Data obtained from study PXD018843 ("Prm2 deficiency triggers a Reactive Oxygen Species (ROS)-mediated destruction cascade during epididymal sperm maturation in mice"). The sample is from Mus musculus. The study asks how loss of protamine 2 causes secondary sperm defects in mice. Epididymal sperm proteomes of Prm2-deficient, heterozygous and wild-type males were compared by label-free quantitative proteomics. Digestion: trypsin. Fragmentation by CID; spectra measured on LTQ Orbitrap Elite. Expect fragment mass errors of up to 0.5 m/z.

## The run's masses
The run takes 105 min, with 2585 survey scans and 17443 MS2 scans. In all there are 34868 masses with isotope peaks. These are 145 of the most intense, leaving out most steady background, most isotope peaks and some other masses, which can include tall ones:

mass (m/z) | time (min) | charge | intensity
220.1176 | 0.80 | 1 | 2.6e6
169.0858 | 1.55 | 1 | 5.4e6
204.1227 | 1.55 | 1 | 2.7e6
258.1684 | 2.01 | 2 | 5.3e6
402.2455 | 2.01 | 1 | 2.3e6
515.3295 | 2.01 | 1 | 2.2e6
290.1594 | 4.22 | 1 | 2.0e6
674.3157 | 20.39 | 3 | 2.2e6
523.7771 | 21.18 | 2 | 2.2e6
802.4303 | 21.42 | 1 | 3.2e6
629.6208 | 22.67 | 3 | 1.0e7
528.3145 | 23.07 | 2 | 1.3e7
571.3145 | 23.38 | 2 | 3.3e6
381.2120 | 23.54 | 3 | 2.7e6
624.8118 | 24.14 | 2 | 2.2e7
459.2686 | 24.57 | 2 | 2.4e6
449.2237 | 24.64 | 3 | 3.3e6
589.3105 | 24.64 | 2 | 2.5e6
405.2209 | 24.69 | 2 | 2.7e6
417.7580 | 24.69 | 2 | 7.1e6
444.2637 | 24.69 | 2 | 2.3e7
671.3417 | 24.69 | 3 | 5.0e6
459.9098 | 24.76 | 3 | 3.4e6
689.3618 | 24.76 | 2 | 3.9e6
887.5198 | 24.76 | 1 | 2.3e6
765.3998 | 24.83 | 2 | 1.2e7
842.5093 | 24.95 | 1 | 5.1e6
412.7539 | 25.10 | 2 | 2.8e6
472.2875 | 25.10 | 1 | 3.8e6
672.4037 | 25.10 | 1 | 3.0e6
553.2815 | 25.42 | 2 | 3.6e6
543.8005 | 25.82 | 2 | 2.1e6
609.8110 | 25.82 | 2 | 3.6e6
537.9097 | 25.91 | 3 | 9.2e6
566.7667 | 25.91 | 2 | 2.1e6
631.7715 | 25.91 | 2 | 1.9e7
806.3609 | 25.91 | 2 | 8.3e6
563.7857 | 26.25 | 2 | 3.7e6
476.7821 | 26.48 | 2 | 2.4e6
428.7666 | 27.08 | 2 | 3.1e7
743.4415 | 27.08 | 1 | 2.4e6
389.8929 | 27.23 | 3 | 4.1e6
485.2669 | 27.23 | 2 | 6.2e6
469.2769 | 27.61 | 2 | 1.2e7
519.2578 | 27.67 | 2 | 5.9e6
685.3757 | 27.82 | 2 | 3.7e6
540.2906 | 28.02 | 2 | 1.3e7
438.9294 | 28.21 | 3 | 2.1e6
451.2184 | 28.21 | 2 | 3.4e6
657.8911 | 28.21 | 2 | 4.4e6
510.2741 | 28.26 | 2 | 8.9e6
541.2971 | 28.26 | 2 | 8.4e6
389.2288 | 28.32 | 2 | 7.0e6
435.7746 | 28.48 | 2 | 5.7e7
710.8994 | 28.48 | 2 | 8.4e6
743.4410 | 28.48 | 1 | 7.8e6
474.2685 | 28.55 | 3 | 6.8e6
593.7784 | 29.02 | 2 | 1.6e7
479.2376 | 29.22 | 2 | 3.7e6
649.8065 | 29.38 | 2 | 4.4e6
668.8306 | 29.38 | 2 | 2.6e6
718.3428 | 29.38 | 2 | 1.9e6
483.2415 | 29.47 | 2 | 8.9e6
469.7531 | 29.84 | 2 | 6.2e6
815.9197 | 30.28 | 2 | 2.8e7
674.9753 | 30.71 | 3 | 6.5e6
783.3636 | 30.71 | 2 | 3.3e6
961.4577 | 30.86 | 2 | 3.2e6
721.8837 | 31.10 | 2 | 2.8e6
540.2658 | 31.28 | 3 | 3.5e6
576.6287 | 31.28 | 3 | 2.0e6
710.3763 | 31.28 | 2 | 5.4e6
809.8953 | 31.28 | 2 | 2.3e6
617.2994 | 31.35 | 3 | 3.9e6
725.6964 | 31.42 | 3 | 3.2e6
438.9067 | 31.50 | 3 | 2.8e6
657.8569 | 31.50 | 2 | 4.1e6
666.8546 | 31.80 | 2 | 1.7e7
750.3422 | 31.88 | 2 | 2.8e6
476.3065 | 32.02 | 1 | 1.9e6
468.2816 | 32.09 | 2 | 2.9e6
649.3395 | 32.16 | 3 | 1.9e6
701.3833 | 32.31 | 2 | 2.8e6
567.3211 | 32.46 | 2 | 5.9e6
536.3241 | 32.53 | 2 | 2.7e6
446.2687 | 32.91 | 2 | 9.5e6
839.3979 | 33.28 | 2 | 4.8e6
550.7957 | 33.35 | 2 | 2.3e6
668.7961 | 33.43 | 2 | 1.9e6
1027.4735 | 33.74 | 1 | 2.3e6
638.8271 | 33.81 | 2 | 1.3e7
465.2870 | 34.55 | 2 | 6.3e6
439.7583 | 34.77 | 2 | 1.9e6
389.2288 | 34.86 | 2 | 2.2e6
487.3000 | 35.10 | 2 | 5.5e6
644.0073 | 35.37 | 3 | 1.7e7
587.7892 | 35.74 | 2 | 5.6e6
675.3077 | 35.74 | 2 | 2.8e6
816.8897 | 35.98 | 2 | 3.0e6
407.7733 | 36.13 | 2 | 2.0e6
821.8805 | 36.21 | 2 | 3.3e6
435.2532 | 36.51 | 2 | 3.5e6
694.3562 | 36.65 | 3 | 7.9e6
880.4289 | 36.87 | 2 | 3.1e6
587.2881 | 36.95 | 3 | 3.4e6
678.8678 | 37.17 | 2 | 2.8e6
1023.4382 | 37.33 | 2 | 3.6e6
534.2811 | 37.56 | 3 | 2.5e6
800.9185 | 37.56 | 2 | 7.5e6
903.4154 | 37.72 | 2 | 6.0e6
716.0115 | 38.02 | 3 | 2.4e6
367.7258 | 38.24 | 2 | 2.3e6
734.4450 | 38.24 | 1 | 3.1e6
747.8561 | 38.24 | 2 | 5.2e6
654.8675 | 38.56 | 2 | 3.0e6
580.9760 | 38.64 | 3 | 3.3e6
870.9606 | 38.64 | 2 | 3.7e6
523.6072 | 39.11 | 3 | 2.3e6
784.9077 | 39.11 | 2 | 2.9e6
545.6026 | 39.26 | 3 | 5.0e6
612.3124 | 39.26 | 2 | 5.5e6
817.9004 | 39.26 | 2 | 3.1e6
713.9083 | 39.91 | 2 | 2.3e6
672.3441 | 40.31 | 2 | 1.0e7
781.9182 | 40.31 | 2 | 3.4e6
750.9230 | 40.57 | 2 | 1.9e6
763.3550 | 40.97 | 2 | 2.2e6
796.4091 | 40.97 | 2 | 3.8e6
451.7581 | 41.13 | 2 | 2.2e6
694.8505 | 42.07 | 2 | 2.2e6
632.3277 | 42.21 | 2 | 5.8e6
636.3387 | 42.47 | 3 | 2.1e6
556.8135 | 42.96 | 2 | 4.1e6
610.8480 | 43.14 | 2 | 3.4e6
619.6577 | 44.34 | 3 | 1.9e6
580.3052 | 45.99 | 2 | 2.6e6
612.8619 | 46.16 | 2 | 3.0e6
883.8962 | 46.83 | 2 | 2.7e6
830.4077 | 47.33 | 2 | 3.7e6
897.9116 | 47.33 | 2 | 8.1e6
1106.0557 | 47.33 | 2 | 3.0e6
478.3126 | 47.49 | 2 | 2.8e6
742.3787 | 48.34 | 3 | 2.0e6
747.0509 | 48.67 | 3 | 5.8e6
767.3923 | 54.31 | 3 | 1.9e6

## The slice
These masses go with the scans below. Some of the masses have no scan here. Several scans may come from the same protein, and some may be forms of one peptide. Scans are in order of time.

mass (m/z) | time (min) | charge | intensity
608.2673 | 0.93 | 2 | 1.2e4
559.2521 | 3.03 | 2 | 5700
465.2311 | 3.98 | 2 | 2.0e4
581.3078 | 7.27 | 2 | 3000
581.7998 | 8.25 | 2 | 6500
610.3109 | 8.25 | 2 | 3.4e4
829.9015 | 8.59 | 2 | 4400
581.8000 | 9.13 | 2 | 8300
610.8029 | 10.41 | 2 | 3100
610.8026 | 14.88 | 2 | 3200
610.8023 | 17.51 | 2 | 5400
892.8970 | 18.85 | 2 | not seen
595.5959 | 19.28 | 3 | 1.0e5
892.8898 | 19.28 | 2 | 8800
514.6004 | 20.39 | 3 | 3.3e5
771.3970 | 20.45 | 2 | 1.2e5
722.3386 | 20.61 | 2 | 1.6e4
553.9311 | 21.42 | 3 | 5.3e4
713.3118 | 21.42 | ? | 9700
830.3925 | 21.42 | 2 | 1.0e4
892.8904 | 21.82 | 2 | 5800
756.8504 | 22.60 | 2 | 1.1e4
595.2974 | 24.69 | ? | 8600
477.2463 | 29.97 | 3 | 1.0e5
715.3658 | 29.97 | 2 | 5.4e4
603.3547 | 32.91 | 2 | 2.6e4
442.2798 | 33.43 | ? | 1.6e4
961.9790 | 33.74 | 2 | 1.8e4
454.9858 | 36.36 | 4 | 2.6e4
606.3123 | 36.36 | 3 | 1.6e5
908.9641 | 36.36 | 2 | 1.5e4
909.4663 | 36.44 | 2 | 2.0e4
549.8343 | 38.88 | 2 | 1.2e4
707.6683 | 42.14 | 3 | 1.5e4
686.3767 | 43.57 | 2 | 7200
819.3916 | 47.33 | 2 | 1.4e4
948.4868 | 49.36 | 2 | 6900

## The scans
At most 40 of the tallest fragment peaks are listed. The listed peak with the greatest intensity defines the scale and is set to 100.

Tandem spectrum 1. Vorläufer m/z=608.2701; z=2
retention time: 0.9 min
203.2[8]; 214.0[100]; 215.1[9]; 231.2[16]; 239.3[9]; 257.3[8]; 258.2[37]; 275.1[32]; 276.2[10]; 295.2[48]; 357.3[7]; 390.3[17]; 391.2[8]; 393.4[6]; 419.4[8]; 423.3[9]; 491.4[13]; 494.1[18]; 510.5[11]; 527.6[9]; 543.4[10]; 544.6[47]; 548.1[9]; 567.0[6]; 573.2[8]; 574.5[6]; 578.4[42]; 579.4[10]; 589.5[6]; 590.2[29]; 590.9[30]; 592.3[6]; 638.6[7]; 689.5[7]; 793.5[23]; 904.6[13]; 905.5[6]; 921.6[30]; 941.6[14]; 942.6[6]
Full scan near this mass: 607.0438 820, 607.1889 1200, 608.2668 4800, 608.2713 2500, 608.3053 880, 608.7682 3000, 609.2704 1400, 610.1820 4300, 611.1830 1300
Peak assignments:
m/z 257.3: y2-H2O
m/z 275.1: y2
m/z 295.2: b2
m/z 390.3: y3
m/z 423.3: b3
m/z 491.4: y4
m/z 510.5: b4
m/z 578.4: y5
m/z 579.4: y5 isotope
m/z 638.6: b5
m/z 689.5: y6-NH3
m/z 793.5: y7
m/z 904.6: y8-NH3
m/z 905.5: y8-NH3 isotope
m/z 921.6: y8
m/z 941.6: b8
m/z 942.6: b8 isotope
Putative peptide: FM(+15.99)QSQSTDQK
How sure: 99%
From: Protein SPATA31F3 (Spata31f3, Q80YD3)

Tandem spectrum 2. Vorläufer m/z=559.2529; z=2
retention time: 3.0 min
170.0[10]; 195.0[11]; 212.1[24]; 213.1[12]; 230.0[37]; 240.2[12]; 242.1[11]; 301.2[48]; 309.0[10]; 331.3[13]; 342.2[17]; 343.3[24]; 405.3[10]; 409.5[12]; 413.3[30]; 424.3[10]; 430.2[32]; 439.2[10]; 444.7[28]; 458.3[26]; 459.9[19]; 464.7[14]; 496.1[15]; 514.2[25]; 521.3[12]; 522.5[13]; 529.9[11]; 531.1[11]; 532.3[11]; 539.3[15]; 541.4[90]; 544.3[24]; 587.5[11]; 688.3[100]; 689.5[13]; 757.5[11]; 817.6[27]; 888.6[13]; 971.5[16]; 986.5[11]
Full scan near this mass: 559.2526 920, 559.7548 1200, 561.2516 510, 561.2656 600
Peak assignments:
m/z 212.1: b2-H2O
m/z 230.0: b2
m/z 301.2: b3
m/z 343.3: y3
m/z 409.5: y7^2
m/z 413.3: b4-NH3
m/z 430.2: b4
m/z 444.7: y8^2
m/z 458.3: y4
m/z 514.2: b5-NH3
m/z 531.1: b5
m/z 587.5: y5
m/z 688.3: y6
m/z 817.6: y7
m/z 888.6: y8
m/z 971.5: b9
Putative peptide: DNAETEDPVK
How sure: 99%
From: Actin-like protein 7A (Actl7a, Q9QY84)

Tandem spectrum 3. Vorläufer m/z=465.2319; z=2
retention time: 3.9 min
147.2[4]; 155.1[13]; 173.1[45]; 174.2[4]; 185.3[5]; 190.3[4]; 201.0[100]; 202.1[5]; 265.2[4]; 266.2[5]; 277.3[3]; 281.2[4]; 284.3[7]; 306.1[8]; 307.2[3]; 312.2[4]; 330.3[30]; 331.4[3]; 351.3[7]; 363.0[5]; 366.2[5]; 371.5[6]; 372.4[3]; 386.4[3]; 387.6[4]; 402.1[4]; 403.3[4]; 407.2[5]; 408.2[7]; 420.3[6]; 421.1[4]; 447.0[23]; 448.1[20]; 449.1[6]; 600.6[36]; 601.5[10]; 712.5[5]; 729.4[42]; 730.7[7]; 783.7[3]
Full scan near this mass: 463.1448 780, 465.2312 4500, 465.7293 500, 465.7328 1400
Peak assignments:
m/z 147.2: y1
m/z 173.1: a2
m/z 201.0: b2
m/z 312.2: b3-H2O
m/z 330.3: b3
m/z 600.6: y5
m/z 601.5: y5 isotope
m/z 712.5: y6-NH3
m/z 729.4: y6
Putative peptide: AEEPNLEK
How sure: 80%
From: Protein SPATA31F3 (Spata31f3, Q80YD3), if the peptide is right

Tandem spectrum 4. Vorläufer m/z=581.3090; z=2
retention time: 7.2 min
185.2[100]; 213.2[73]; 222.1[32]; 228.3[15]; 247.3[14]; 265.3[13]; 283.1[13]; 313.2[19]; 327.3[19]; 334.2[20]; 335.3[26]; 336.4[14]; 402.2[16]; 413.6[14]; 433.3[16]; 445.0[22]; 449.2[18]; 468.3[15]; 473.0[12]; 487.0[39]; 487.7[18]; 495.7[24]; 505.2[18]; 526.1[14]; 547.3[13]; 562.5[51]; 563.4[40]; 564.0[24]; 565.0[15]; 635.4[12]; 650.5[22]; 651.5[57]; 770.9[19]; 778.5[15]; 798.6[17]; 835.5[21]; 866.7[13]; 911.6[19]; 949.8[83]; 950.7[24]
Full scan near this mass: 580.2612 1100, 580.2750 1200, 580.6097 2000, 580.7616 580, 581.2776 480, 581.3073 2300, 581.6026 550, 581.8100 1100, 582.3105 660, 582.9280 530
Peak assignments:
m/z 185.2: a2
m/z 213.2: b2
m/z 327.3: b3
m/z 563.4: y5
m/z 650.5: y6
m/z 778.5: y7
m/z 835.5: y8
m/z 911.6: b9-NH3
m/z 949.8: y9
m/z 950.7: y9 isotope
Putative peptide: VLNGQSSELSK
How sure: 99%
From: Protein SPATA31F3 (Spata31f3, Q80YD3)

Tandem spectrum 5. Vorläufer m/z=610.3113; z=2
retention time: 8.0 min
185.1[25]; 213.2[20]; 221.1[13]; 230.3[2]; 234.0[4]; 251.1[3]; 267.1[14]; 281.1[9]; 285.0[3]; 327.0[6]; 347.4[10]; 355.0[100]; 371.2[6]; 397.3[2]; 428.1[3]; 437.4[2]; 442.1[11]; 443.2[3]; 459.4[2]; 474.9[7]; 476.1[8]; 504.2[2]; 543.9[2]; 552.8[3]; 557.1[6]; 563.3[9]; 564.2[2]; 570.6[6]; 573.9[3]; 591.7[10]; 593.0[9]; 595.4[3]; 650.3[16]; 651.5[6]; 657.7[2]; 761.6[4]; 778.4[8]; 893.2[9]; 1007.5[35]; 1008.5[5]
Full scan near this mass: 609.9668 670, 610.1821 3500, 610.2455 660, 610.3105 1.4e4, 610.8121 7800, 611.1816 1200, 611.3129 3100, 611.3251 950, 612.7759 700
Peak assignments:
m/z 185.1: a2
m/z 213.2: b2
m/z 234.0: y2
m/z 327.0: b3
m/z 347.4: y3
m/z 442.1: b4
m/z 443.2: b4 isotope
m/z 476.1: y4
m/z 504.2: y9^2
m/z 563.3: y5
m/z 564.2: y5 isotope
m/z 650.3: y6
m/z 651.5: y6 isotope
m/z 778.4: y7
m/z 893.2: y8
m/z 1007.5: y9
m/z 1008.5: y9 isotope
Putative peptide: VLNDQSSELSK
How sure: 99%
From: Protein SPATA31F3 (Spata31f3, Q80YD3)

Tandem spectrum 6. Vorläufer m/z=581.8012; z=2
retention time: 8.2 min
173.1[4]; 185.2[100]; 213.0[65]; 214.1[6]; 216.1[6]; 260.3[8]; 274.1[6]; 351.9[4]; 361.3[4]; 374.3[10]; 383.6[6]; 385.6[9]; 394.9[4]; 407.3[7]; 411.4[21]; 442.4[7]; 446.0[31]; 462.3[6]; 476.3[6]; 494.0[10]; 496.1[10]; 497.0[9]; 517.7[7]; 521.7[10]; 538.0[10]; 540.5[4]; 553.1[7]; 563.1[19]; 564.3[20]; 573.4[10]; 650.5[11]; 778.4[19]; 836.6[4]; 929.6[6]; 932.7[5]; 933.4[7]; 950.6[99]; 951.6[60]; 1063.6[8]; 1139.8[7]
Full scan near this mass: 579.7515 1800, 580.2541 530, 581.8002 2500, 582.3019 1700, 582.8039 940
Against scan 4, the neutral mass is about 0.98 Da heavier. Recurring here: that scan's b2, y5, y6 and y7.
Peak assignments:
m/z 185.2: a2
m/z 213.0: b2
m/z 216.1: y2-H2O
m/z 385.6: b4
m/z 476.3: y4
m/z 496.1: b5-NH3
m/z 563.1: y5
m/z 650.5: y6
m/z 778.4: y7
m/z 929.6: b9
m/z 932.7: y9-H2O
m/z 933.4: y9-NH3
m/z 950.6: y9
m/z 951.6: y9 isotope
m/z 1063.6: y10
Putative peptide: VLN(+0.98)GQSSELSK
How sure: 90%
From: Protein SPATA31F3 (Spata31f3, Q80YD3)

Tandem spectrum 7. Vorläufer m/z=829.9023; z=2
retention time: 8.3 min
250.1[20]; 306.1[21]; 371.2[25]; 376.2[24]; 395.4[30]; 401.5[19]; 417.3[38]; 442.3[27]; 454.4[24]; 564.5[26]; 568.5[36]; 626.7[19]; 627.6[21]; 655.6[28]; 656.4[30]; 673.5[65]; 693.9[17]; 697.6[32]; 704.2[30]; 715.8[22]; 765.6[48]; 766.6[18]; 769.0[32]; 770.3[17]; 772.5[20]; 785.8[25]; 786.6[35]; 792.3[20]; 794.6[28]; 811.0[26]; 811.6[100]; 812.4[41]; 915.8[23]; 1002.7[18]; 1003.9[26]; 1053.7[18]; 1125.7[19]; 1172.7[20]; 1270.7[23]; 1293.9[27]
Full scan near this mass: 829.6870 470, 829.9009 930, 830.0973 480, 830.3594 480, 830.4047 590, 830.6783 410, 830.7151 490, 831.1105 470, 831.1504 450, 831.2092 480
Peak assignments:
m/z 371.2: y3
m/z 442.3: b4
m/z 656.4: y6-NH3
m/z 673.5: y6
m/z 786.6: y7
m/z 915.8: y8
m/z 1002.7: y9
m/z 1270.7: b12-H2O
Putative peptide: VLNDQSSELSSQHSK
How sure: 90%
From: Protein SPATA31F3 (Spata31f3, Q80YD3)

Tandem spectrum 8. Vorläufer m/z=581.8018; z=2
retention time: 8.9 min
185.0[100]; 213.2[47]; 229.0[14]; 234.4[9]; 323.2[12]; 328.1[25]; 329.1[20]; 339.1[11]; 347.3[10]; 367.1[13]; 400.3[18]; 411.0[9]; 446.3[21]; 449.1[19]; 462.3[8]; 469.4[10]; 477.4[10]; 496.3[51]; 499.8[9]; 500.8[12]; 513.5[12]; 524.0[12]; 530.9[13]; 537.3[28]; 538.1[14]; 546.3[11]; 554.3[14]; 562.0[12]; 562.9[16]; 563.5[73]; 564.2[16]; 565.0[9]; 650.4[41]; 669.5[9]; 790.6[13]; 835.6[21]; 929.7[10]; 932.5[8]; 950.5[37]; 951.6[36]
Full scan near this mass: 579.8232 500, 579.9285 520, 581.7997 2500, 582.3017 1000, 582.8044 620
Same precursor as scan 6. Shared peaks include scan 6's b2, b9, y5, y6 and y9.
Peak assignments:
m/z 185.0: a2
m/z 213.2: b2
m/z 234.4: y2
m/z 328.1: b3
m/z 347.3: y3
m/z 367.1: b4-H2O
m/z 496.3: b5-NH3
m/z 513.5: b5
m/z 546.3: y5-NH3
m/z 563.5: y5
m/z 650.4: y6
m/z 669.5: b7-H2O
m/z 835.6: y8
m/z 929.7: b9
m/z 932.5: y9-H2O
m/z 950.5: y9
Putative peptide: VLN(+0.98)GQSSELSK
How sure: 99%
From: Protein SPATA31F3 (Spata31f3, Q80YD3)

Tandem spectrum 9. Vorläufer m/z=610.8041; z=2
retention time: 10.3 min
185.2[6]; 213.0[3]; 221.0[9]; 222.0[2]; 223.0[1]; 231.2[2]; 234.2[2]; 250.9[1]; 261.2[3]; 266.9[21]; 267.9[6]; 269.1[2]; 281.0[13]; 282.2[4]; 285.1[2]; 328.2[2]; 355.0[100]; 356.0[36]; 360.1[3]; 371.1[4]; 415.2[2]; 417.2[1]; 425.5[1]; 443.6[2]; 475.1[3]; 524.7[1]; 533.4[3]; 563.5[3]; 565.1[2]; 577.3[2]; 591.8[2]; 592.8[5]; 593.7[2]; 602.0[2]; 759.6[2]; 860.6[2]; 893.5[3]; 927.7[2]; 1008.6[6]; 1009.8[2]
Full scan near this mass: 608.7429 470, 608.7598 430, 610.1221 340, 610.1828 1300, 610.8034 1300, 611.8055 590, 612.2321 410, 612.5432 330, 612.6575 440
Peak assignments:
m/z 185.2: a2
m/z 563.5: y5
m/z 893.5: y8
m/z 1008.6: y9
m/z 1009.8: y9 isotope
Putative peptide: VLN(+0.98)DQSSELSK
How sure: 40%
From: Protein SPATA31F3 (Spata31f3, Q80YD3), if the peptide is right

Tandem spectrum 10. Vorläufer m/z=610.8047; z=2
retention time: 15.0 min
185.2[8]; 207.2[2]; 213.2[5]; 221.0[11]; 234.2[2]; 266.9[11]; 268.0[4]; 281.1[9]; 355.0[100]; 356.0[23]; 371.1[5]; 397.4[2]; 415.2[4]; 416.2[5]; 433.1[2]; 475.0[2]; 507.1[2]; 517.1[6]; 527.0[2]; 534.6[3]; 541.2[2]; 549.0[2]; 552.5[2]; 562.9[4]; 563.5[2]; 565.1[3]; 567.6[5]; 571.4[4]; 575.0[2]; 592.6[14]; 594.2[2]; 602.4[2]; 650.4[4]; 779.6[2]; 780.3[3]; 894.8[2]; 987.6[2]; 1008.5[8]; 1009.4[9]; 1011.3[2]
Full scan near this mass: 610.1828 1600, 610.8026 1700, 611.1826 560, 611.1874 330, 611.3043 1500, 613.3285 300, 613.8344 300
Relative to scan 5, this peptide measures about 0.99 Da heavier. Shared peaks include scan 5's b2, y2 and y6.
Peak assignments:
m/z 185.2: a2
m/z 213.2: b2
m/z 234.2: y2
m/z 571.4: b5
m/z 650.4: y6
m/z 1008.5: y9
Putative peptide: VLNDQ(+0.98)SSELSK
How sure: 75%
Also possible: VLN(+0.98)DQSSELSK, probability 10%
From: Protein SPATA31F3 (Spata31f3, Q80YD3)

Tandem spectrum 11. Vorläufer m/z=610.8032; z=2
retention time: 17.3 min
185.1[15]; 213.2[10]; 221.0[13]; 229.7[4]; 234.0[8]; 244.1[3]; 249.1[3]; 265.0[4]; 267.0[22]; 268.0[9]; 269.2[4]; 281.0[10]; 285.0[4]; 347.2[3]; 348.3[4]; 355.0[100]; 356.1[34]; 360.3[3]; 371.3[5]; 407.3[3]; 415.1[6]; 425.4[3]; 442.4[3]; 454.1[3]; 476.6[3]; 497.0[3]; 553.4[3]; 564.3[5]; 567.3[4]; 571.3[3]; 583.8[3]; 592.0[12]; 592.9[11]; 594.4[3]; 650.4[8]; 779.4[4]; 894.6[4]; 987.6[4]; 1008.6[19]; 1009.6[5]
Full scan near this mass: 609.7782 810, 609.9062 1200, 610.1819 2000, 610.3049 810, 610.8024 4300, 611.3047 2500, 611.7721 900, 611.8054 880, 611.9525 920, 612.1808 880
Compared with scan 5, the neutral mass is about 0.98 Da heavier. Shared peaks include that scan's b2, b4, y2, y3 and y6.
Peak assignments:
m/z 185.1: a2
m/z 213.2: b2
m/z 234.0: y2
m/z 347.2: y3
m/z 425.4: b4-NH3
m/z 442.4: b4
m/z 553.4: b5-H2O
m/z 571.3: b5
m/z 650.4: y6
m/z 779.4: y7
m/z 894.6: y8
m/z 987.6: b9
m/z 1008.6: y9
m/z 1009.6: y9 isotope
Putative peptide: VLNDQ(+0.98)SSELSK
How sure: 98%
From: Protein SPATA31F3 (Spata31f3, Q80YD3)

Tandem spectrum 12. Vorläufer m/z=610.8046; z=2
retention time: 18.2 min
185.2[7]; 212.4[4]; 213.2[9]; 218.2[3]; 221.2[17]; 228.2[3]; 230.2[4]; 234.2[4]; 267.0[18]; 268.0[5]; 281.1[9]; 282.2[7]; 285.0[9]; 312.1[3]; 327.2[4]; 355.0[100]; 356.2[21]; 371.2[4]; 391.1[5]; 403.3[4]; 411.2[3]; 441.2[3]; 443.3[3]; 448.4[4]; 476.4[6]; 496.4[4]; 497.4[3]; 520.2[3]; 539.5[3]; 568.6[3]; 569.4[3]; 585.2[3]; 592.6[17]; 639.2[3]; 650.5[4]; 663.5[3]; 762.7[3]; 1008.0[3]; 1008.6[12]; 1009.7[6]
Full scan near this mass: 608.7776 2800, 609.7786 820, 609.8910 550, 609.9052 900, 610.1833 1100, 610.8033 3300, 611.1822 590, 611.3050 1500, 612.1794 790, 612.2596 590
Peak assignments:
m/z 185.2: a2
m/z 213.2: b2
m/z 234.2: y2
m/z 443.3: b4
m/z 476.4: y4
m/z 650.5: y6
m/z 1008.6: y9
m/z 1009.7: y9 isotope
Putative peptide: VLN(+0.98)DQSSELSK
How sure: 45%
Also possible: VLNDQ(+0.98)SSELSK, probability 30%
From: Protein SPATA31F3 (Spata31f3, Q80YD3), if the peptide is right

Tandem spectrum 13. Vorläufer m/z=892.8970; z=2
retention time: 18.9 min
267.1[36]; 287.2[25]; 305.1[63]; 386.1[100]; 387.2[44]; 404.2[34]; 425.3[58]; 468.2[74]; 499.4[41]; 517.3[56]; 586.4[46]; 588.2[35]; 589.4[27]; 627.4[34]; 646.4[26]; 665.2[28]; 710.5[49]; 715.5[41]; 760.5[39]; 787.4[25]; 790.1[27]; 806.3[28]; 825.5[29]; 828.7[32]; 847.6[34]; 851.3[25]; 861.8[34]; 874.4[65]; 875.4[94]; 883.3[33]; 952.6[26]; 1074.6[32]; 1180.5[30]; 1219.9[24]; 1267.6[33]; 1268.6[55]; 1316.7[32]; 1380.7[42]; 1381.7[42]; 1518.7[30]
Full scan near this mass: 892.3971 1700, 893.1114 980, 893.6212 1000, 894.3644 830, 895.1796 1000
Peak assignments:
m/z 267.1: b2
m/z 404.2: b3
m/z 499.4: b4-H2O
m/z 517.3: b4
m/z 586.4: b5-H2O
m/z 710.5: y6
m/z 806.3: y7-H2O
m/z 883.3: p-H2O^2
m/z 952.6: y8
m/z 1074.6: b9
m/z 1180.5: y10
m/z 1267.6: y11
m/z 1380.7: y12
m/z 1381.7: y12 isotope
Putative peptide: EHHLSEVQNM(+15.99)ASEEK with an M+1 precursor
How sure: 80%
Also possible: EHHLSEVQN(+0.98)M(+15.99)ASEEK, probability 5%
From: Isocitrate dehydrogenase [NAD] subunit, mitochondrial (Idh3b, Q91VA7)

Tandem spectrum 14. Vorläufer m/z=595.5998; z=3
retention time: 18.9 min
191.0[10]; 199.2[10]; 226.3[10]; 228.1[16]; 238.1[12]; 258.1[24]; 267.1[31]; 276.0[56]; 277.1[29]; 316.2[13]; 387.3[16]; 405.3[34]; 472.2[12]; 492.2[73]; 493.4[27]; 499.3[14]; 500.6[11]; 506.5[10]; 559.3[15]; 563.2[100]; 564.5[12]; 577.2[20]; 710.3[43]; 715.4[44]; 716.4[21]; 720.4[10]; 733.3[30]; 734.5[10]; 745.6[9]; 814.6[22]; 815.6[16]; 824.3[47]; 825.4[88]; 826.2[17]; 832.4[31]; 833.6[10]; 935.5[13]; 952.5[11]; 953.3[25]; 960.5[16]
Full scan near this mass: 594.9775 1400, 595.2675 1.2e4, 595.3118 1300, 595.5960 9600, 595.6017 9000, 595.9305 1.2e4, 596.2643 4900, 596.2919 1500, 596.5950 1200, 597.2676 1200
Peak assignments:
m/z 258.1: y2-H2O
m/z 267.1: b2
m/z 276.0: y2
m/z 405.3: y3
m/z 492.2: y4
m/z 499.3: b4-H2O
m/z 563.2: y5
m/z 710.3: y6
m/z 715.4: b6-H2O
m/z 716.4: b6-H2O isotope
m/z 733.3: b6
m/z 734.5: b6 isotope
m/z 825.4: y7
m/z 826.2: y7 isotope
m/z 832.4: b7
m/z 833.6: b7 isotope
m/z 953.3: y8
m/z 960.5: b8
Putative peptide: EHHLSEVQN(+0.98)M(+15.99)ASEEK
How sure: 55%
Also possible: EHHLSEVQNM(+15.99)ASEEK with an M+1 precursor, probability 35%; EHHLSEVQ(+0.98)NM(+15.99)ASEEK, probability 5%
From: Isocitrate dehydrogenase [NAD] subunit, mitochondrial (Idh3b, Q91VA7)

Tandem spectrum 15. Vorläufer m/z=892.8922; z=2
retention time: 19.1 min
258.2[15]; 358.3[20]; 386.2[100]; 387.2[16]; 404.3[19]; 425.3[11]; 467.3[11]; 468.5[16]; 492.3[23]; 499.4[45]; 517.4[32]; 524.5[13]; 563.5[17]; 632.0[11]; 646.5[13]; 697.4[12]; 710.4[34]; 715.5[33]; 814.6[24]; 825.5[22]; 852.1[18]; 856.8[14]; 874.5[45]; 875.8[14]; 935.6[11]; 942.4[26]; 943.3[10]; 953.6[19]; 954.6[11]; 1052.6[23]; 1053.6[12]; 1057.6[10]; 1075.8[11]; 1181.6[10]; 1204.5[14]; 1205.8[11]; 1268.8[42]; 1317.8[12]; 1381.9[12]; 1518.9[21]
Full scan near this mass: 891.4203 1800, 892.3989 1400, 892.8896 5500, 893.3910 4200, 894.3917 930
Peak assignments:
m/z 386.2: b3-H2O
m/z 387.2: b3-H2O isotope
m/z 404.3: b3
m/z 468.5: y8-H2O^2
m/z 492.3: y4
m/z 499.4: b4-H2O
m/z 517.4: b4
m/z 563.5: y5
m/z 710.4: y6
m/z 715.5: b6-H2O
m/z 814.6: b7-H2O
m/z 825.5: y7
m/z 935.6: y8-H2O
m/z 953.6: y8
m/z 954.6: y8 isotope
m/z 1052.6: y9
m/z 1053.6: y9 isotope
m/z 1057.6: b9-H2O
m/z 1181.6: y10
m/z 1268.8: y11
m/z 1381.9: y12
m/z 1518.9: y13
Putative peptide: EHHLSEVQN(+0.98)M(+15.99)ASEEK
How sure: 95%
From: Isocitrate dehydrogenase [NAD] subunit, mitochondrial (Idh3b, Q91VA7)

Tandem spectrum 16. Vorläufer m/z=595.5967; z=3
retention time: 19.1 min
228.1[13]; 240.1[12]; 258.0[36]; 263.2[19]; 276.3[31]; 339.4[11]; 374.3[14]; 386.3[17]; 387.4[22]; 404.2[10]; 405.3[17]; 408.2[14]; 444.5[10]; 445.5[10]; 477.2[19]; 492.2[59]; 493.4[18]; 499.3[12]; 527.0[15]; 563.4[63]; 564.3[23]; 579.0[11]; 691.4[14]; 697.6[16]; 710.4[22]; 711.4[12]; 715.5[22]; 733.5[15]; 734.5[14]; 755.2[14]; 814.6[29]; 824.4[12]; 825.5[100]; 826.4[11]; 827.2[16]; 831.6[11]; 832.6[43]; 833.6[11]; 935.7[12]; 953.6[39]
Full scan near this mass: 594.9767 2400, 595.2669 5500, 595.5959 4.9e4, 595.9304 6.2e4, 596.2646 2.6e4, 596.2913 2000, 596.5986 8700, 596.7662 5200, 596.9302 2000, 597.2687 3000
Same neutral mass as scan 15, at another charge and at about the same time. Shared peaks include scan 15's y4, y5, y6, y7 and y8.
Peak assignments:
m/z 276.3: y2
m/z 386.3: b3-H2O
m/z 387.4: y3-H2O
m/z 404.2: b3 or y7-H2O^2
m/z 405.3: y3
m/z 477.2: y8^2
m/z 492.2: y4
m/z 493.4: y4 isotope
m/z 527.0: y9^2
m/z 563.4: y5
m/z 564.3: y5 isotope
m/z 710.4: y6
m/z 711.4: y6 isotope
m/z 715.5: b6-H2O
m/z 733.5: b6
m/z 825.5: y7
m/z 826.4: y7 isotope
m/z 832.6: b7
m/z 833.6: b7 isotope
m/z 953.6: y8
Putative peptide: EHHLSEVQN(+0.98)M(+15.99)ASEEK
How sure: 55%
Also possible: EHHLSEVQ(+0.98)NM(+15.99)ASEEK, probability 45%
From: Isocitrate dehydrogenase [NAD] subunit, mitochondrial (Idh3b, Q91VA7)

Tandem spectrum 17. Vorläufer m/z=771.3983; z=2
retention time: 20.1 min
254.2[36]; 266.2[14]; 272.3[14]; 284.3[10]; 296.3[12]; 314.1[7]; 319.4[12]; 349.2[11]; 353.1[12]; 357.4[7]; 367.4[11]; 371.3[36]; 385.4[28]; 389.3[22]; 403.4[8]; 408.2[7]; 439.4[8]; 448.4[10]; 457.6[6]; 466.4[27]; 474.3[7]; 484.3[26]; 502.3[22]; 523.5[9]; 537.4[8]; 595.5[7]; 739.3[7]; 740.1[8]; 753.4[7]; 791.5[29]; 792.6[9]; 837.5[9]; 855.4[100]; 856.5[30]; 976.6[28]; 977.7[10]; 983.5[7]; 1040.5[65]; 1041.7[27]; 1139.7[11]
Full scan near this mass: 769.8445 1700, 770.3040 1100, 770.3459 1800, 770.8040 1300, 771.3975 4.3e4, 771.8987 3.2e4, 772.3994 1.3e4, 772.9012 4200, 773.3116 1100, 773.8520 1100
Peak assignments:
m/z 284.3: b3-H2O
m/z 319.4: y3
m/z 385.4: b4-H2O
m/z 403.4: b4
m/z 448.4: y4
m/z 474.3: a5
m/z 484.3: b5-H2O
m/z 502.3: b5
m/z 595.5: y5
m/z 837.5: y7-H2O
m/z 855.4: y7
m/z 856.5: y7 isotope
m/z 983.5: y8
m/z 1040.5: y9
m/z 1041.7: y9 isotope
m/z 1139.7: y10
Putative peptide: ISTTVGKPYM(+15.99)ETAK
How sure: 99%
From: Actin-like protein 7A (Actl7a, Q9QY84)

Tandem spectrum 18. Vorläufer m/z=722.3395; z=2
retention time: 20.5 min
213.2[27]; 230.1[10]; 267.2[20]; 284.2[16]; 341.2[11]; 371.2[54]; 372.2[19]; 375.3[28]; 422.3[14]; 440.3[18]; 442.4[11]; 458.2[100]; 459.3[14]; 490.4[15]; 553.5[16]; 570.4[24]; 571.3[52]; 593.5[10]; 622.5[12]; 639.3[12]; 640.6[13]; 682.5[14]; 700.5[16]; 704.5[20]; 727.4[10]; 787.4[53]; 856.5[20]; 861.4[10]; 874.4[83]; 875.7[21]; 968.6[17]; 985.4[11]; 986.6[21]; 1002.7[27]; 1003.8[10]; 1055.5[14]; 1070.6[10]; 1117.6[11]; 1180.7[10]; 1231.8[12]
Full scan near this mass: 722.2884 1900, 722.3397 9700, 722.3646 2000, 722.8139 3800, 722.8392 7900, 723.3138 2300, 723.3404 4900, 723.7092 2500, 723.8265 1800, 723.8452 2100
Relative to scan 7, this peptide measures about 215.13 Da lighter. The peaks in common include scan 7's b4. Shifted by that mass: that scan's y6 to 458.2 (y4 here), y7 to 571.3 (y5 here), y9 to 787.4 (y7 here).
Peak assignments:
m/z 213.2: b2
m/z 267.2: y2-NH3
m/z 284.2: y2
m/z 371.2: y3
m/z 372.2: y3 isotope
m/z 440.3: y4-H2O
m/z 442.4: b4
m/z 458.2: y4
m/z 459.3: y4 isotope
m/z 570.4: b5
m/z 571.3: y5
m/z 639.3: b6-H2O
m/z 727.4: b7-NH3
m/z 787.4: y7
m/z 874.4: y8
m/z 986.6: b9
m/z 1055.5: b10-H2O
m/z 1117.6: y10
Putative peptide: VLNDQSSELSSQH
How sure: 99%
From: Protein SPATA31F3 (Spata31f3, Q80YD3)

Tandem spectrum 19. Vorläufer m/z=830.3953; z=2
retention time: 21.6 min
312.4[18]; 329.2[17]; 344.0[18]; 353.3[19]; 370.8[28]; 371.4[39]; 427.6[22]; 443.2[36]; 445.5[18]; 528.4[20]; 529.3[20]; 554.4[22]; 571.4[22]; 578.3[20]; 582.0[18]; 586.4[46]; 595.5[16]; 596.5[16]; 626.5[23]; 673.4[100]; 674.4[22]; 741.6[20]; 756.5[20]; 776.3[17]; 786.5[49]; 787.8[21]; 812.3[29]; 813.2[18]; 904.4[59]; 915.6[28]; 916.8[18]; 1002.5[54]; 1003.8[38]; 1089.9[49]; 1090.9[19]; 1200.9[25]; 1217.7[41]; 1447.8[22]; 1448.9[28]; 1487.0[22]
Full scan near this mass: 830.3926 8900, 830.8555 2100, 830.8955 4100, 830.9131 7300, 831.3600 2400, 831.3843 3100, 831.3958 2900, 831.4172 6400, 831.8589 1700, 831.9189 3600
Compared with scan 7, the neutral mass is about 0.99 Da heavier. Recurring here: scan 7's y3, y6, y7, y8 and y9.
Peak assignments:
m/z 353.3: y3-H2O
m/z 371.4: y3
m/z 443.2: b4
m/z 554.4: b5-NH3
m/z 571.4: b5
m/z 586.4: y5
m/z 673.4: y6
m/z 674.4: y6 isotope
m/z 786.5: y7
m/z 915.6: y8
m/z 916.8: y8 isotope
m/z 1002.5: y9
m/z 1089.9: y10
m/z 1090.9: y10 isotope
m/z 1217.7: y11
m/z 1447.8: y13
Putative peptide: VLN(+0.98)DQSSELSSQHSK
How sure: 90%
From: Protein SPATA31F3 (Spata31f3, Q80YD3)

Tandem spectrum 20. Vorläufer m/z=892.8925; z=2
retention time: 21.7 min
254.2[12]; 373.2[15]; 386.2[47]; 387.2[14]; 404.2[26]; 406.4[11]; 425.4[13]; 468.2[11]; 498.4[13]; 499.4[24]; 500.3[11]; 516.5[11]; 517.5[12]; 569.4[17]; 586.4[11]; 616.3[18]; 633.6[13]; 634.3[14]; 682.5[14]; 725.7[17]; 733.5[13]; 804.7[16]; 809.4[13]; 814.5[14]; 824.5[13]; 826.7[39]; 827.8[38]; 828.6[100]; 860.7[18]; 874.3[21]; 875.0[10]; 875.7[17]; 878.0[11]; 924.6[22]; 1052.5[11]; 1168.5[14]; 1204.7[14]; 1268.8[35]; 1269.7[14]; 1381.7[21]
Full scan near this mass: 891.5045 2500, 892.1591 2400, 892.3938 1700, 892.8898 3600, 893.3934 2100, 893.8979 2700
Same precursor as scan 15, but 3 min later. A modification may sit on another residue here, which would move the fragments between the two sites. The peaks in common include scan 15's b3, b4, y9, y11 and y12.
Peak assignments:
m/z 386.2: b3-H2O
m/z 387.2: b3-H2O isotope
m/z 404.2: b3
m/z 499.4: b4-H2O
m/z 517.5: b4
m/z 586.4: b5-H2O
m/z 733.5: b6
m/z 814.5: b7-H2O
m/z 824.5: y7
m/z 828.6: y14^2
m/z 1052.5: y9
m/z 1204.7: b10-H2O
m/z 1268.8: y11
m/z 1269.7: y11 isotope
m/z 1381.7: y12
Putative peptide: EHHLSEVQ(+0.98)NM(+15.99)ASEEK
How sure: 80%
Also possible: EHHLSEVQN(+0.98)M(+15.99)ASEEK, probability 5%
From: Isocitrate dehydrogenase [NAD] subunit, mitochondrial (Idh3b, Q91VA7)

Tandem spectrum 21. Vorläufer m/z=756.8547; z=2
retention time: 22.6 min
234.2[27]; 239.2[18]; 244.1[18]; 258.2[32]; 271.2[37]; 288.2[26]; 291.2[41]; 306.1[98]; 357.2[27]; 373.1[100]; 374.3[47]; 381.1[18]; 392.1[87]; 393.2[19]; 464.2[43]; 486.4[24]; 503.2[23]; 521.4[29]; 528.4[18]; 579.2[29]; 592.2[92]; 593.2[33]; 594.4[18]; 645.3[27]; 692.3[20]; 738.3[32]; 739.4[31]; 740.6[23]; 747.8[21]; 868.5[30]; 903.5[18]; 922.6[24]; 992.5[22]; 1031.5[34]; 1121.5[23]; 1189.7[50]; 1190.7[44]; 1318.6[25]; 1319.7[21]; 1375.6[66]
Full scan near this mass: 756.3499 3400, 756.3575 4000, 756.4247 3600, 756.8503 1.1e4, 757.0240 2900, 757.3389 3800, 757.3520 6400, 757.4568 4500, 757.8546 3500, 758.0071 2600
Peak assignments:
m/z 234.2: y2
m/z 291.2: y3
m/z 306.1: b3-H2O
m/z 381.1: b4
m/z 392.1: y4
m/z 393.2: y4 isotope
m/z 464.2: b5-H2O
m/z 503.2: y5-H2O
m/z 521.4: y5
m/z 592.2: y6
m/z 593.2: y6 isotope
m/z 645.3: b6
m/z 738.3: y7-NH3
m/z 747.8: p-H2O^2
m/z 868.5: y8
m/z 903.5: b8-H2O
m/z 992.5: b9
m/z 1031.5: y9
m/z 1121.5: b10
m/z 1189.7: y11
m/z 1190.7: y11 isotope
m/z 1318.6: y12
m/z 1319.7: y12 isotope
m/z 1375.6: y13
Putative peptide: HGQ(+0.98)GTYLYAETGSK
How sure: 98%
From: Radial spoke head 1 homolog (Rsph1, Q8VIG3)

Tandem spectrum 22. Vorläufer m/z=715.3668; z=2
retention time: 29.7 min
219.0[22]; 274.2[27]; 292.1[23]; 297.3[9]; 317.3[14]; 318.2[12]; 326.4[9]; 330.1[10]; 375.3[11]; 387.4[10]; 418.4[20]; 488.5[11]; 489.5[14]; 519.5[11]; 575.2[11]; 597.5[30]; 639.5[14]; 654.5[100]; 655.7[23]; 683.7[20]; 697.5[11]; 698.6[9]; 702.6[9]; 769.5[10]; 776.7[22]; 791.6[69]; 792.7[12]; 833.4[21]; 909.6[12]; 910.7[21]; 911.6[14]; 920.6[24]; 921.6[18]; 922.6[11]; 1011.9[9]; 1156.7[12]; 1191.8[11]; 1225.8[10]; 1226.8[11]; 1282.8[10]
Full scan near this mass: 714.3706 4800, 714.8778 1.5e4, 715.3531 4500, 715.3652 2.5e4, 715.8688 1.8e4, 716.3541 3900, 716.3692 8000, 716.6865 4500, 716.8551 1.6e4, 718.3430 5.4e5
Peak assignments:
m/z 219.0: b2
m/z 274.2: y2
m/z 387.4: y3
m/z 597.5: y5
m/z 639.5: b5
m/z 654.5: y6
m/z 655.7: y6 isotope
m/z 791.6: y7
m/z 792.7: y7 isotope
m/z 833.4: b7
m/z 920.6: y8
m/z 921.6: y8 isotope
m/z 1156.7: b10
Putative peptide: AM(+15.99)YQEHGPLLVR
How sure: 99%
From: Actin-like protein 10 (Actl10, A2AKE7)

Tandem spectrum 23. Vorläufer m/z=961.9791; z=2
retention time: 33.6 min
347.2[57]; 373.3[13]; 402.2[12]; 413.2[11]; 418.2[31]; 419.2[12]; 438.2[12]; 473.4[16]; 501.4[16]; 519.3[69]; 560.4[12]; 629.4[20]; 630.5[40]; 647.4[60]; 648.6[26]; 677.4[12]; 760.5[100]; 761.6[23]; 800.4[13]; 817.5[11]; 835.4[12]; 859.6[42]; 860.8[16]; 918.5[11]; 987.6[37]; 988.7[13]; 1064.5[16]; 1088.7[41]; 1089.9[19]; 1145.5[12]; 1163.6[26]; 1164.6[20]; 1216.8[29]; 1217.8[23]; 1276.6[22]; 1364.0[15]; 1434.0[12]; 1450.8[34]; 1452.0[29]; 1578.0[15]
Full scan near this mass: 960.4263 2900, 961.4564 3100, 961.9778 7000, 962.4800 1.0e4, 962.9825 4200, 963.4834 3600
Peak assignments:
m/z 347.2: y3
m/z 402.2: b4
m/z 418.2: y4
m/z 419.2: y4 isotope
m/z 473.4: b5
m/z 501.4: y5-H2O
m/z 519.3: y5
m/z 560.4: b6
m/z 629.4: y6-H2O
m/z 647.4: y6
m/z 648.6: y6 isotope
m/z 760.5: y7
m/z 835.4: b8
m/z 859.6: y8
m/z 860.8: y8 isotope
m/z 918.5: b9-H2O
m/z 987.6: y9
m/z 988.7: y9 isotope
m/z 1064.5: b10
m/z 1088.7: y10
m/z 1089.9: y10 isotope
m/z 1145.5: b11-H2O
m/z 1163.6: b11
m/z 1164.6: b11 isotope
m/z 1216.8: y11
m/z 1217.8: y11 isotope
m/z 1276.6: b12
m/z 1364.0: y12
m/z 1450.8: y13
m/z 1452.0: y13 isotope
Putative peptide: ASDQASM(+15.99)QTQVLQTASLK
How sure: 99%
From: Actin-like protein 7A (Actl7a, Q9QY84)

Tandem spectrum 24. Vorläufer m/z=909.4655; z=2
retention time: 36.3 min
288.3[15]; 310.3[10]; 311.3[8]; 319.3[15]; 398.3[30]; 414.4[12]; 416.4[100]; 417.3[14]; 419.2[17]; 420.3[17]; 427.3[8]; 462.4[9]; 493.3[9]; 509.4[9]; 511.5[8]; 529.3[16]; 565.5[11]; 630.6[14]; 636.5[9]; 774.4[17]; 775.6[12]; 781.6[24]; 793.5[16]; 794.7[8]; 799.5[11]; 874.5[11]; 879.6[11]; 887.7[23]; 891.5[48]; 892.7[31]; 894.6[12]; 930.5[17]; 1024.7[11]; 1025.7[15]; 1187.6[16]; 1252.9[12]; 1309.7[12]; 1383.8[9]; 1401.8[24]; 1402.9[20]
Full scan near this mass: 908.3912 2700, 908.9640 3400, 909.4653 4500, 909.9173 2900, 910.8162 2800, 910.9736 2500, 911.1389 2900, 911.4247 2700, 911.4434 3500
Peak assignments:
m/z 319.3: y3
m/z 398.3: y4-H2O
m/z 416.4: y4
m/z 417.3: y4 isotope
m/z 511.5: y5-H2O
m/z 529.3: y5
m/z 630.6: y6
m/z 774.4: b7
m/z 793.5: y7
m/z 930.5: y8
m/z 1024.7: b9
m/z 1025.7: y9-H2O
m/z 1187.6: b10
m/z 1309.7: y11
m/z 1383.8: b12-H2O
m/z 1401.8: b12
m/z 1402.9: b12 isotope
Putative peptide: IPAPEHEIHYTLPDGK with an M+1 precursor
How sure: 99%
From: Actin-like protein 7A (Actl7a, Q9QY84)

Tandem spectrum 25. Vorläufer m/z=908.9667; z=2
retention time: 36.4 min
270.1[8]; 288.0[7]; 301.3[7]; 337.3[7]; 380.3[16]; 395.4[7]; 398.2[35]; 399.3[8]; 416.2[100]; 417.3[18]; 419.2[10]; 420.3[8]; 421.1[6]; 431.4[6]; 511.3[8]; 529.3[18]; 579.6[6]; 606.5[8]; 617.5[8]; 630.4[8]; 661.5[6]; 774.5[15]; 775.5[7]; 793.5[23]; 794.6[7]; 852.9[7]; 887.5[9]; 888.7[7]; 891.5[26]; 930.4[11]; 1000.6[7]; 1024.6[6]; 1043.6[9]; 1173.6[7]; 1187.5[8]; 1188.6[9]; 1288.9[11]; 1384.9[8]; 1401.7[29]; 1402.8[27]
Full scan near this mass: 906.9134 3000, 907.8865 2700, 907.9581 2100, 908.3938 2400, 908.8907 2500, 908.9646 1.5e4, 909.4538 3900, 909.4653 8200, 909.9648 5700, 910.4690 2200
Peak assignments:
m/z 301.3: y3-H2O
m/z 398.2: y4-H2O
m/z 399.3: y4-H2O isotope
m/z 416.2: y4
m/z 417.3: y4 isotope
m/z 511.3: y5-H2O
m/z 529.3: y5
m/z 617.5: a6
m/z 630.4: y6
m/z 774.5: b7
m/z 793.5: y7
m/z 794.6: y7 isotope
m/z 852.9: y15^2
m/z 887.5: b8
m/z 930.4: y8
m/z 1024.6: b9
m/z 1043.6: y9
m/z 1187.5: b10
m/z 1401.7: b12
m/z 1402.8: b12 isotope
Putative peptide: IPAPEHEIHYTLPDGK
How sure: 90%
From: Actin-like protein 7A (Actl7a, Q9QY84)

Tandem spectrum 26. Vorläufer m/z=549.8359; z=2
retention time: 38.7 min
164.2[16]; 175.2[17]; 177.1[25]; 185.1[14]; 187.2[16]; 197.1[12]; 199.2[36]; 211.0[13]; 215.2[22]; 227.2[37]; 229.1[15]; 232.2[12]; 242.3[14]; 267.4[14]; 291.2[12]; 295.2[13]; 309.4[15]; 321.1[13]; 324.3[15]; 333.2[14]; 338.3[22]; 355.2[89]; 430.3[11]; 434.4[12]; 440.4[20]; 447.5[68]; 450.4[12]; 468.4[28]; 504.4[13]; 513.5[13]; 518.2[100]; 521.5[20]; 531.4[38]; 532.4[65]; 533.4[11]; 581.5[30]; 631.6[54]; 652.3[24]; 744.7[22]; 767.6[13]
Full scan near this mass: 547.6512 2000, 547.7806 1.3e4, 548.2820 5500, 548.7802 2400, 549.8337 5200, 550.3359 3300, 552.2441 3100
Peak assignments:
m/z 175.2: y1
m/z 199.2: a2
m/z 215.2: y2-NH3
m/z 227.2: b2
m/z 232.2: y2
m/z 333.2: y3
m/z 338.3: b3-NH3
m/z 355.2: b3
m/z 430.3: y4-NH3
m/z 440.4: a4
m/z 447.5: y4
m/z 450.4: b4-H2O
m/z 468.4: b4
m/z 518.2: y5
m/z 581.5: b5
m/z 631.6: y6
m/z 652.3: b6
m/z 744.7: y7
Putative peptide: LLQIIANTGR
How sure: 99%
From: Armadillo-like helical domain containing 1 (Armh1, E9Q963)

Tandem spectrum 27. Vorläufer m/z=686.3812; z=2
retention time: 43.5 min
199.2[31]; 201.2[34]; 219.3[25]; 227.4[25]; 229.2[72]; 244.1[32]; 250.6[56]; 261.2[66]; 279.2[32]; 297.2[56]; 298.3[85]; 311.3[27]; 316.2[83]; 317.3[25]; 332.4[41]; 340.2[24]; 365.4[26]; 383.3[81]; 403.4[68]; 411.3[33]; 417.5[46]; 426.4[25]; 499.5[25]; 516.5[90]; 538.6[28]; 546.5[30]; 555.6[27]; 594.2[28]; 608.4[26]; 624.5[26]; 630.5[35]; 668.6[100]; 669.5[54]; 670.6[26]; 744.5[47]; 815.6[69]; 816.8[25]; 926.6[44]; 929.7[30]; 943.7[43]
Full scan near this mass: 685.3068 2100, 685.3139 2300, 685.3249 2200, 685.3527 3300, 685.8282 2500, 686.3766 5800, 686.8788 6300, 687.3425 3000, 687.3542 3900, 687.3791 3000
Peak assignments:
m/z 201.2: a2
m/z 229.2: b2
m/z 261.2: y2
m/z 298.3: b3-H2O
m/z 316.2: b3
m/z 332.4: y3
m/z 403.4: y4
m/z 411.3: b4-H2O
m/z 516.5: y5
m/z 744.5: y7
m/z 815.6: y8
m/z 816.8: y8 isotope
m/z 943.7: y9
Putative peptide: IDSIQADILAANK
How sure: 99%
From: Armadillo-like helical domain containing 1 (Armh1, E9Q963)

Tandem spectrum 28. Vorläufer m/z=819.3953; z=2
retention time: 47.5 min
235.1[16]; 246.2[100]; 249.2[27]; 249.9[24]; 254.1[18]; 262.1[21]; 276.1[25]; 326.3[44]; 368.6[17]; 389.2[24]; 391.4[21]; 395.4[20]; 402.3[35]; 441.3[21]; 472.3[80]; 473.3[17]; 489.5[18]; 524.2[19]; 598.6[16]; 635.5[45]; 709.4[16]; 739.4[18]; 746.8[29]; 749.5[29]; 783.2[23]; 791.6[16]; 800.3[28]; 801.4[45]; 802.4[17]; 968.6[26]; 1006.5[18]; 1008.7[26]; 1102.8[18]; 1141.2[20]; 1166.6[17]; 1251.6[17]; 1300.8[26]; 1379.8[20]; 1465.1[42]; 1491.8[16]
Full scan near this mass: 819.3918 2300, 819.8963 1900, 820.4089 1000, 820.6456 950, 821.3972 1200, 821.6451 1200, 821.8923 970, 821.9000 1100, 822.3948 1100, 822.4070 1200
Peak assignments:
m/z 246.2: y2
m/z 249.2: b2
m/z 472.3: y4
m/z 473.3: y4 isotope
m/z 739.4: a6
m/z 1008.7: y8
m/z 1166.6: b9
m/z 1491.8: b12
Putative peptide: M(+15.99)TFFSHWVNPEVK
How sure: 90%
From: Protein SPATA31F3 (Spata31f3, Q80YD3)

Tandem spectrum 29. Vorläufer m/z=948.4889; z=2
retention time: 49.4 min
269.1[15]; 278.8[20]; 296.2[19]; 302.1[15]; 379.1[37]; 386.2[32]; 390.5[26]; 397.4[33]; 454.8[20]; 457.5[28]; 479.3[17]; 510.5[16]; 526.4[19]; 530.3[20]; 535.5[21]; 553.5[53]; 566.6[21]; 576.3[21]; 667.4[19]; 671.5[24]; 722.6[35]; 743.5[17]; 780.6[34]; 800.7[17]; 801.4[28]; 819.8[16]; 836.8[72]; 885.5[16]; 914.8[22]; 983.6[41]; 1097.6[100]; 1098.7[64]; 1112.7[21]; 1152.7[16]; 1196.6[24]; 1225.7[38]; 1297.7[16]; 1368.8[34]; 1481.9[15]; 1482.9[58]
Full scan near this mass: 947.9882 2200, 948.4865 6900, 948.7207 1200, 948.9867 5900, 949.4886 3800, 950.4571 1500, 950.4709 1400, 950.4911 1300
Peak assignments:
m/z 397.4: y3
m/z 457.5: b8^2
m/z 510.5: y4
m/z 671.5: b6
m/z 722.6: y6
m/z 800.7: b7
m/z 836.8: y7
m/z 885.5: a8
m/z 983.6: y8
m/z 1225.7: y10
m/z 1368.8: b12-H2O
m/z 1481.9: b13-H2O
Putative peptide: ETFVGHELFNPDIHLK
How sure: 90%
From: Actin-like protein 7A (Actl7a, Q9QY84)

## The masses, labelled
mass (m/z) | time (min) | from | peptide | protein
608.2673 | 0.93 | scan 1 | FM(+15.99)QSQSTDQK | Spata31f3
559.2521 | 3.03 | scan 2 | DNAETEDPVK | Actl7a
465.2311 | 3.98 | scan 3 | AEEPNLEK (uncertain) | Spata31f3, if the peptide is right
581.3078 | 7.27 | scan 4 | VLNGQSSELSK | Spata31f3
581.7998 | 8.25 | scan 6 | VLN(+0.98)GQSSELSK | Spata31f3
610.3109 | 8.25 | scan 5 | VLNDQSSELSK | Spata31f3
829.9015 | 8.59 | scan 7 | VLNDQSSELSSQHSK | Spata31f3
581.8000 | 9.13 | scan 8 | VLN(+0.98)GQSSELSK | Spata31f3
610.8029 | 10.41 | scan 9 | VLN(+0.98)DQSSELSK (only a guess) | Spata31f3, if the peptide is right
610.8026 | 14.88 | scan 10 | VLNDQ(+0.98)SSELSK (site uncertain) | Spata31f3
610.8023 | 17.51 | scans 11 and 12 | VLNDQ(+0.98)SSELSK | Spata31f3
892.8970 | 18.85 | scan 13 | EHHLSEVQNM(+15.99)ASEEK with an M+1 precursor (uncertain) | Idh3b
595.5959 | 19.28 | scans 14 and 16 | EHHLSEVQN(+0.98)M(+15.99)ASEEK (modification uncertain) | Idh3b
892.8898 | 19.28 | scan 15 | EHHLSEVQN(+0.98)M(+15.99)ASEEK | Idh3b
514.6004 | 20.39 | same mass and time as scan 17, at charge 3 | ISTTVGKPYM(+15.99)ETAK | Actl7a
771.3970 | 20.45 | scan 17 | ISTTVGKPYM(+15.99)ETAK | Actl7a
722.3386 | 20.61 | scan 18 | VLNDQSSELSSQH | Spata31f3
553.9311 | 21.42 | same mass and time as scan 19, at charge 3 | VLN(+0.98)DQSSELSSQHSK | Spata31f3
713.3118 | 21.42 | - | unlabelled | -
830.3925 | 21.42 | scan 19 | VLN(+0.98)DQSSELSSQHSK | Spata31f3
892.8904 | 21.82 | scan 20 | EHHLSEVQ(+0.98)NM(+15.99)ASEEK (site uncertain) | Idh3b
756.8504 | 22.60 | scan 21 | HGQ(+0.98)GTYLYAETGSK | Rsph1
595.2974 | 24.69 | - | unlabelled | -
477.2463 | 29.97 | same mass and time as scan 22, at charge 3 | AM(+15.99)YQEHGPLLVR | Actl10
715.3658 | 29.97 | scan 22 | AM(+15.99)YQEHGPLLVR | Actl10
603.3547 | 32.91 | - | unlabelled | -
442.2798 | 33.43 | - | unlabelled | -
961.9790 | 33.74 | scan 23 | ASDQASM(+15.99)QTQVLQTASLK | Actl7a
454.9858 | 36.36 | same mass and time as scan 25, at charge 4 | IPAPEHEIHYTLPDGK | Actl7a
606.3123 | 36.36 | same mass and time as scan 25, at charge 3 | IPAPEHEIHYTLPDGK | Actl7a
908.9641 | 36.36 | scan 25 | IPAPEHEIHYTLPDGK | Actl7a
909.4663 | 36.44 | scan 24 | IPAPEHEIHYTLPDGK with an M+1 precursor | Actl7a
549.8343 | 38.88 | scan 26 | LLQIIANTGR | Armh1
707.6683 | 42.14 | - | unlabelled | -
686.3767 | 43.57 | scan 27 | IDSIQADILAANK | Armh1
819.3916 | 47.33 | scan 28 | M(+15.99)TFFSHWVNPEVK | Spata31f3
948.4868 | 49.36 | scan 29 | ETFVGHELFNPDIHLK | Actl7a

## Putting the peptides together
- Scans 1, 4, 5, 6, 7, 8, 10, 11, 18, 19 and 28: 6 peptides of Protein SPATA31F3 (Spata31f3, Q80YD3). These scans cover residues 148-169, 192-206, 214-223 and 303-315 of its 371 residues. Scans 3, 9 and 12 may belong here too.
- Scans 2, 17, 23, 24, 25 and 29: 5 peptides of Actin-like protein 7A (Actl7a, Q9QY84). These scans cover residues 22-39, 52-61, 100-113, 120-135 and 297-312 of its 440 residues.
- Scans 26 and 27: 2 peptides of Armadillo-like helical domain containing 1 (Armh1, E9Q963). These scans cover residues 128-137 and 386-398 of its 441 residues.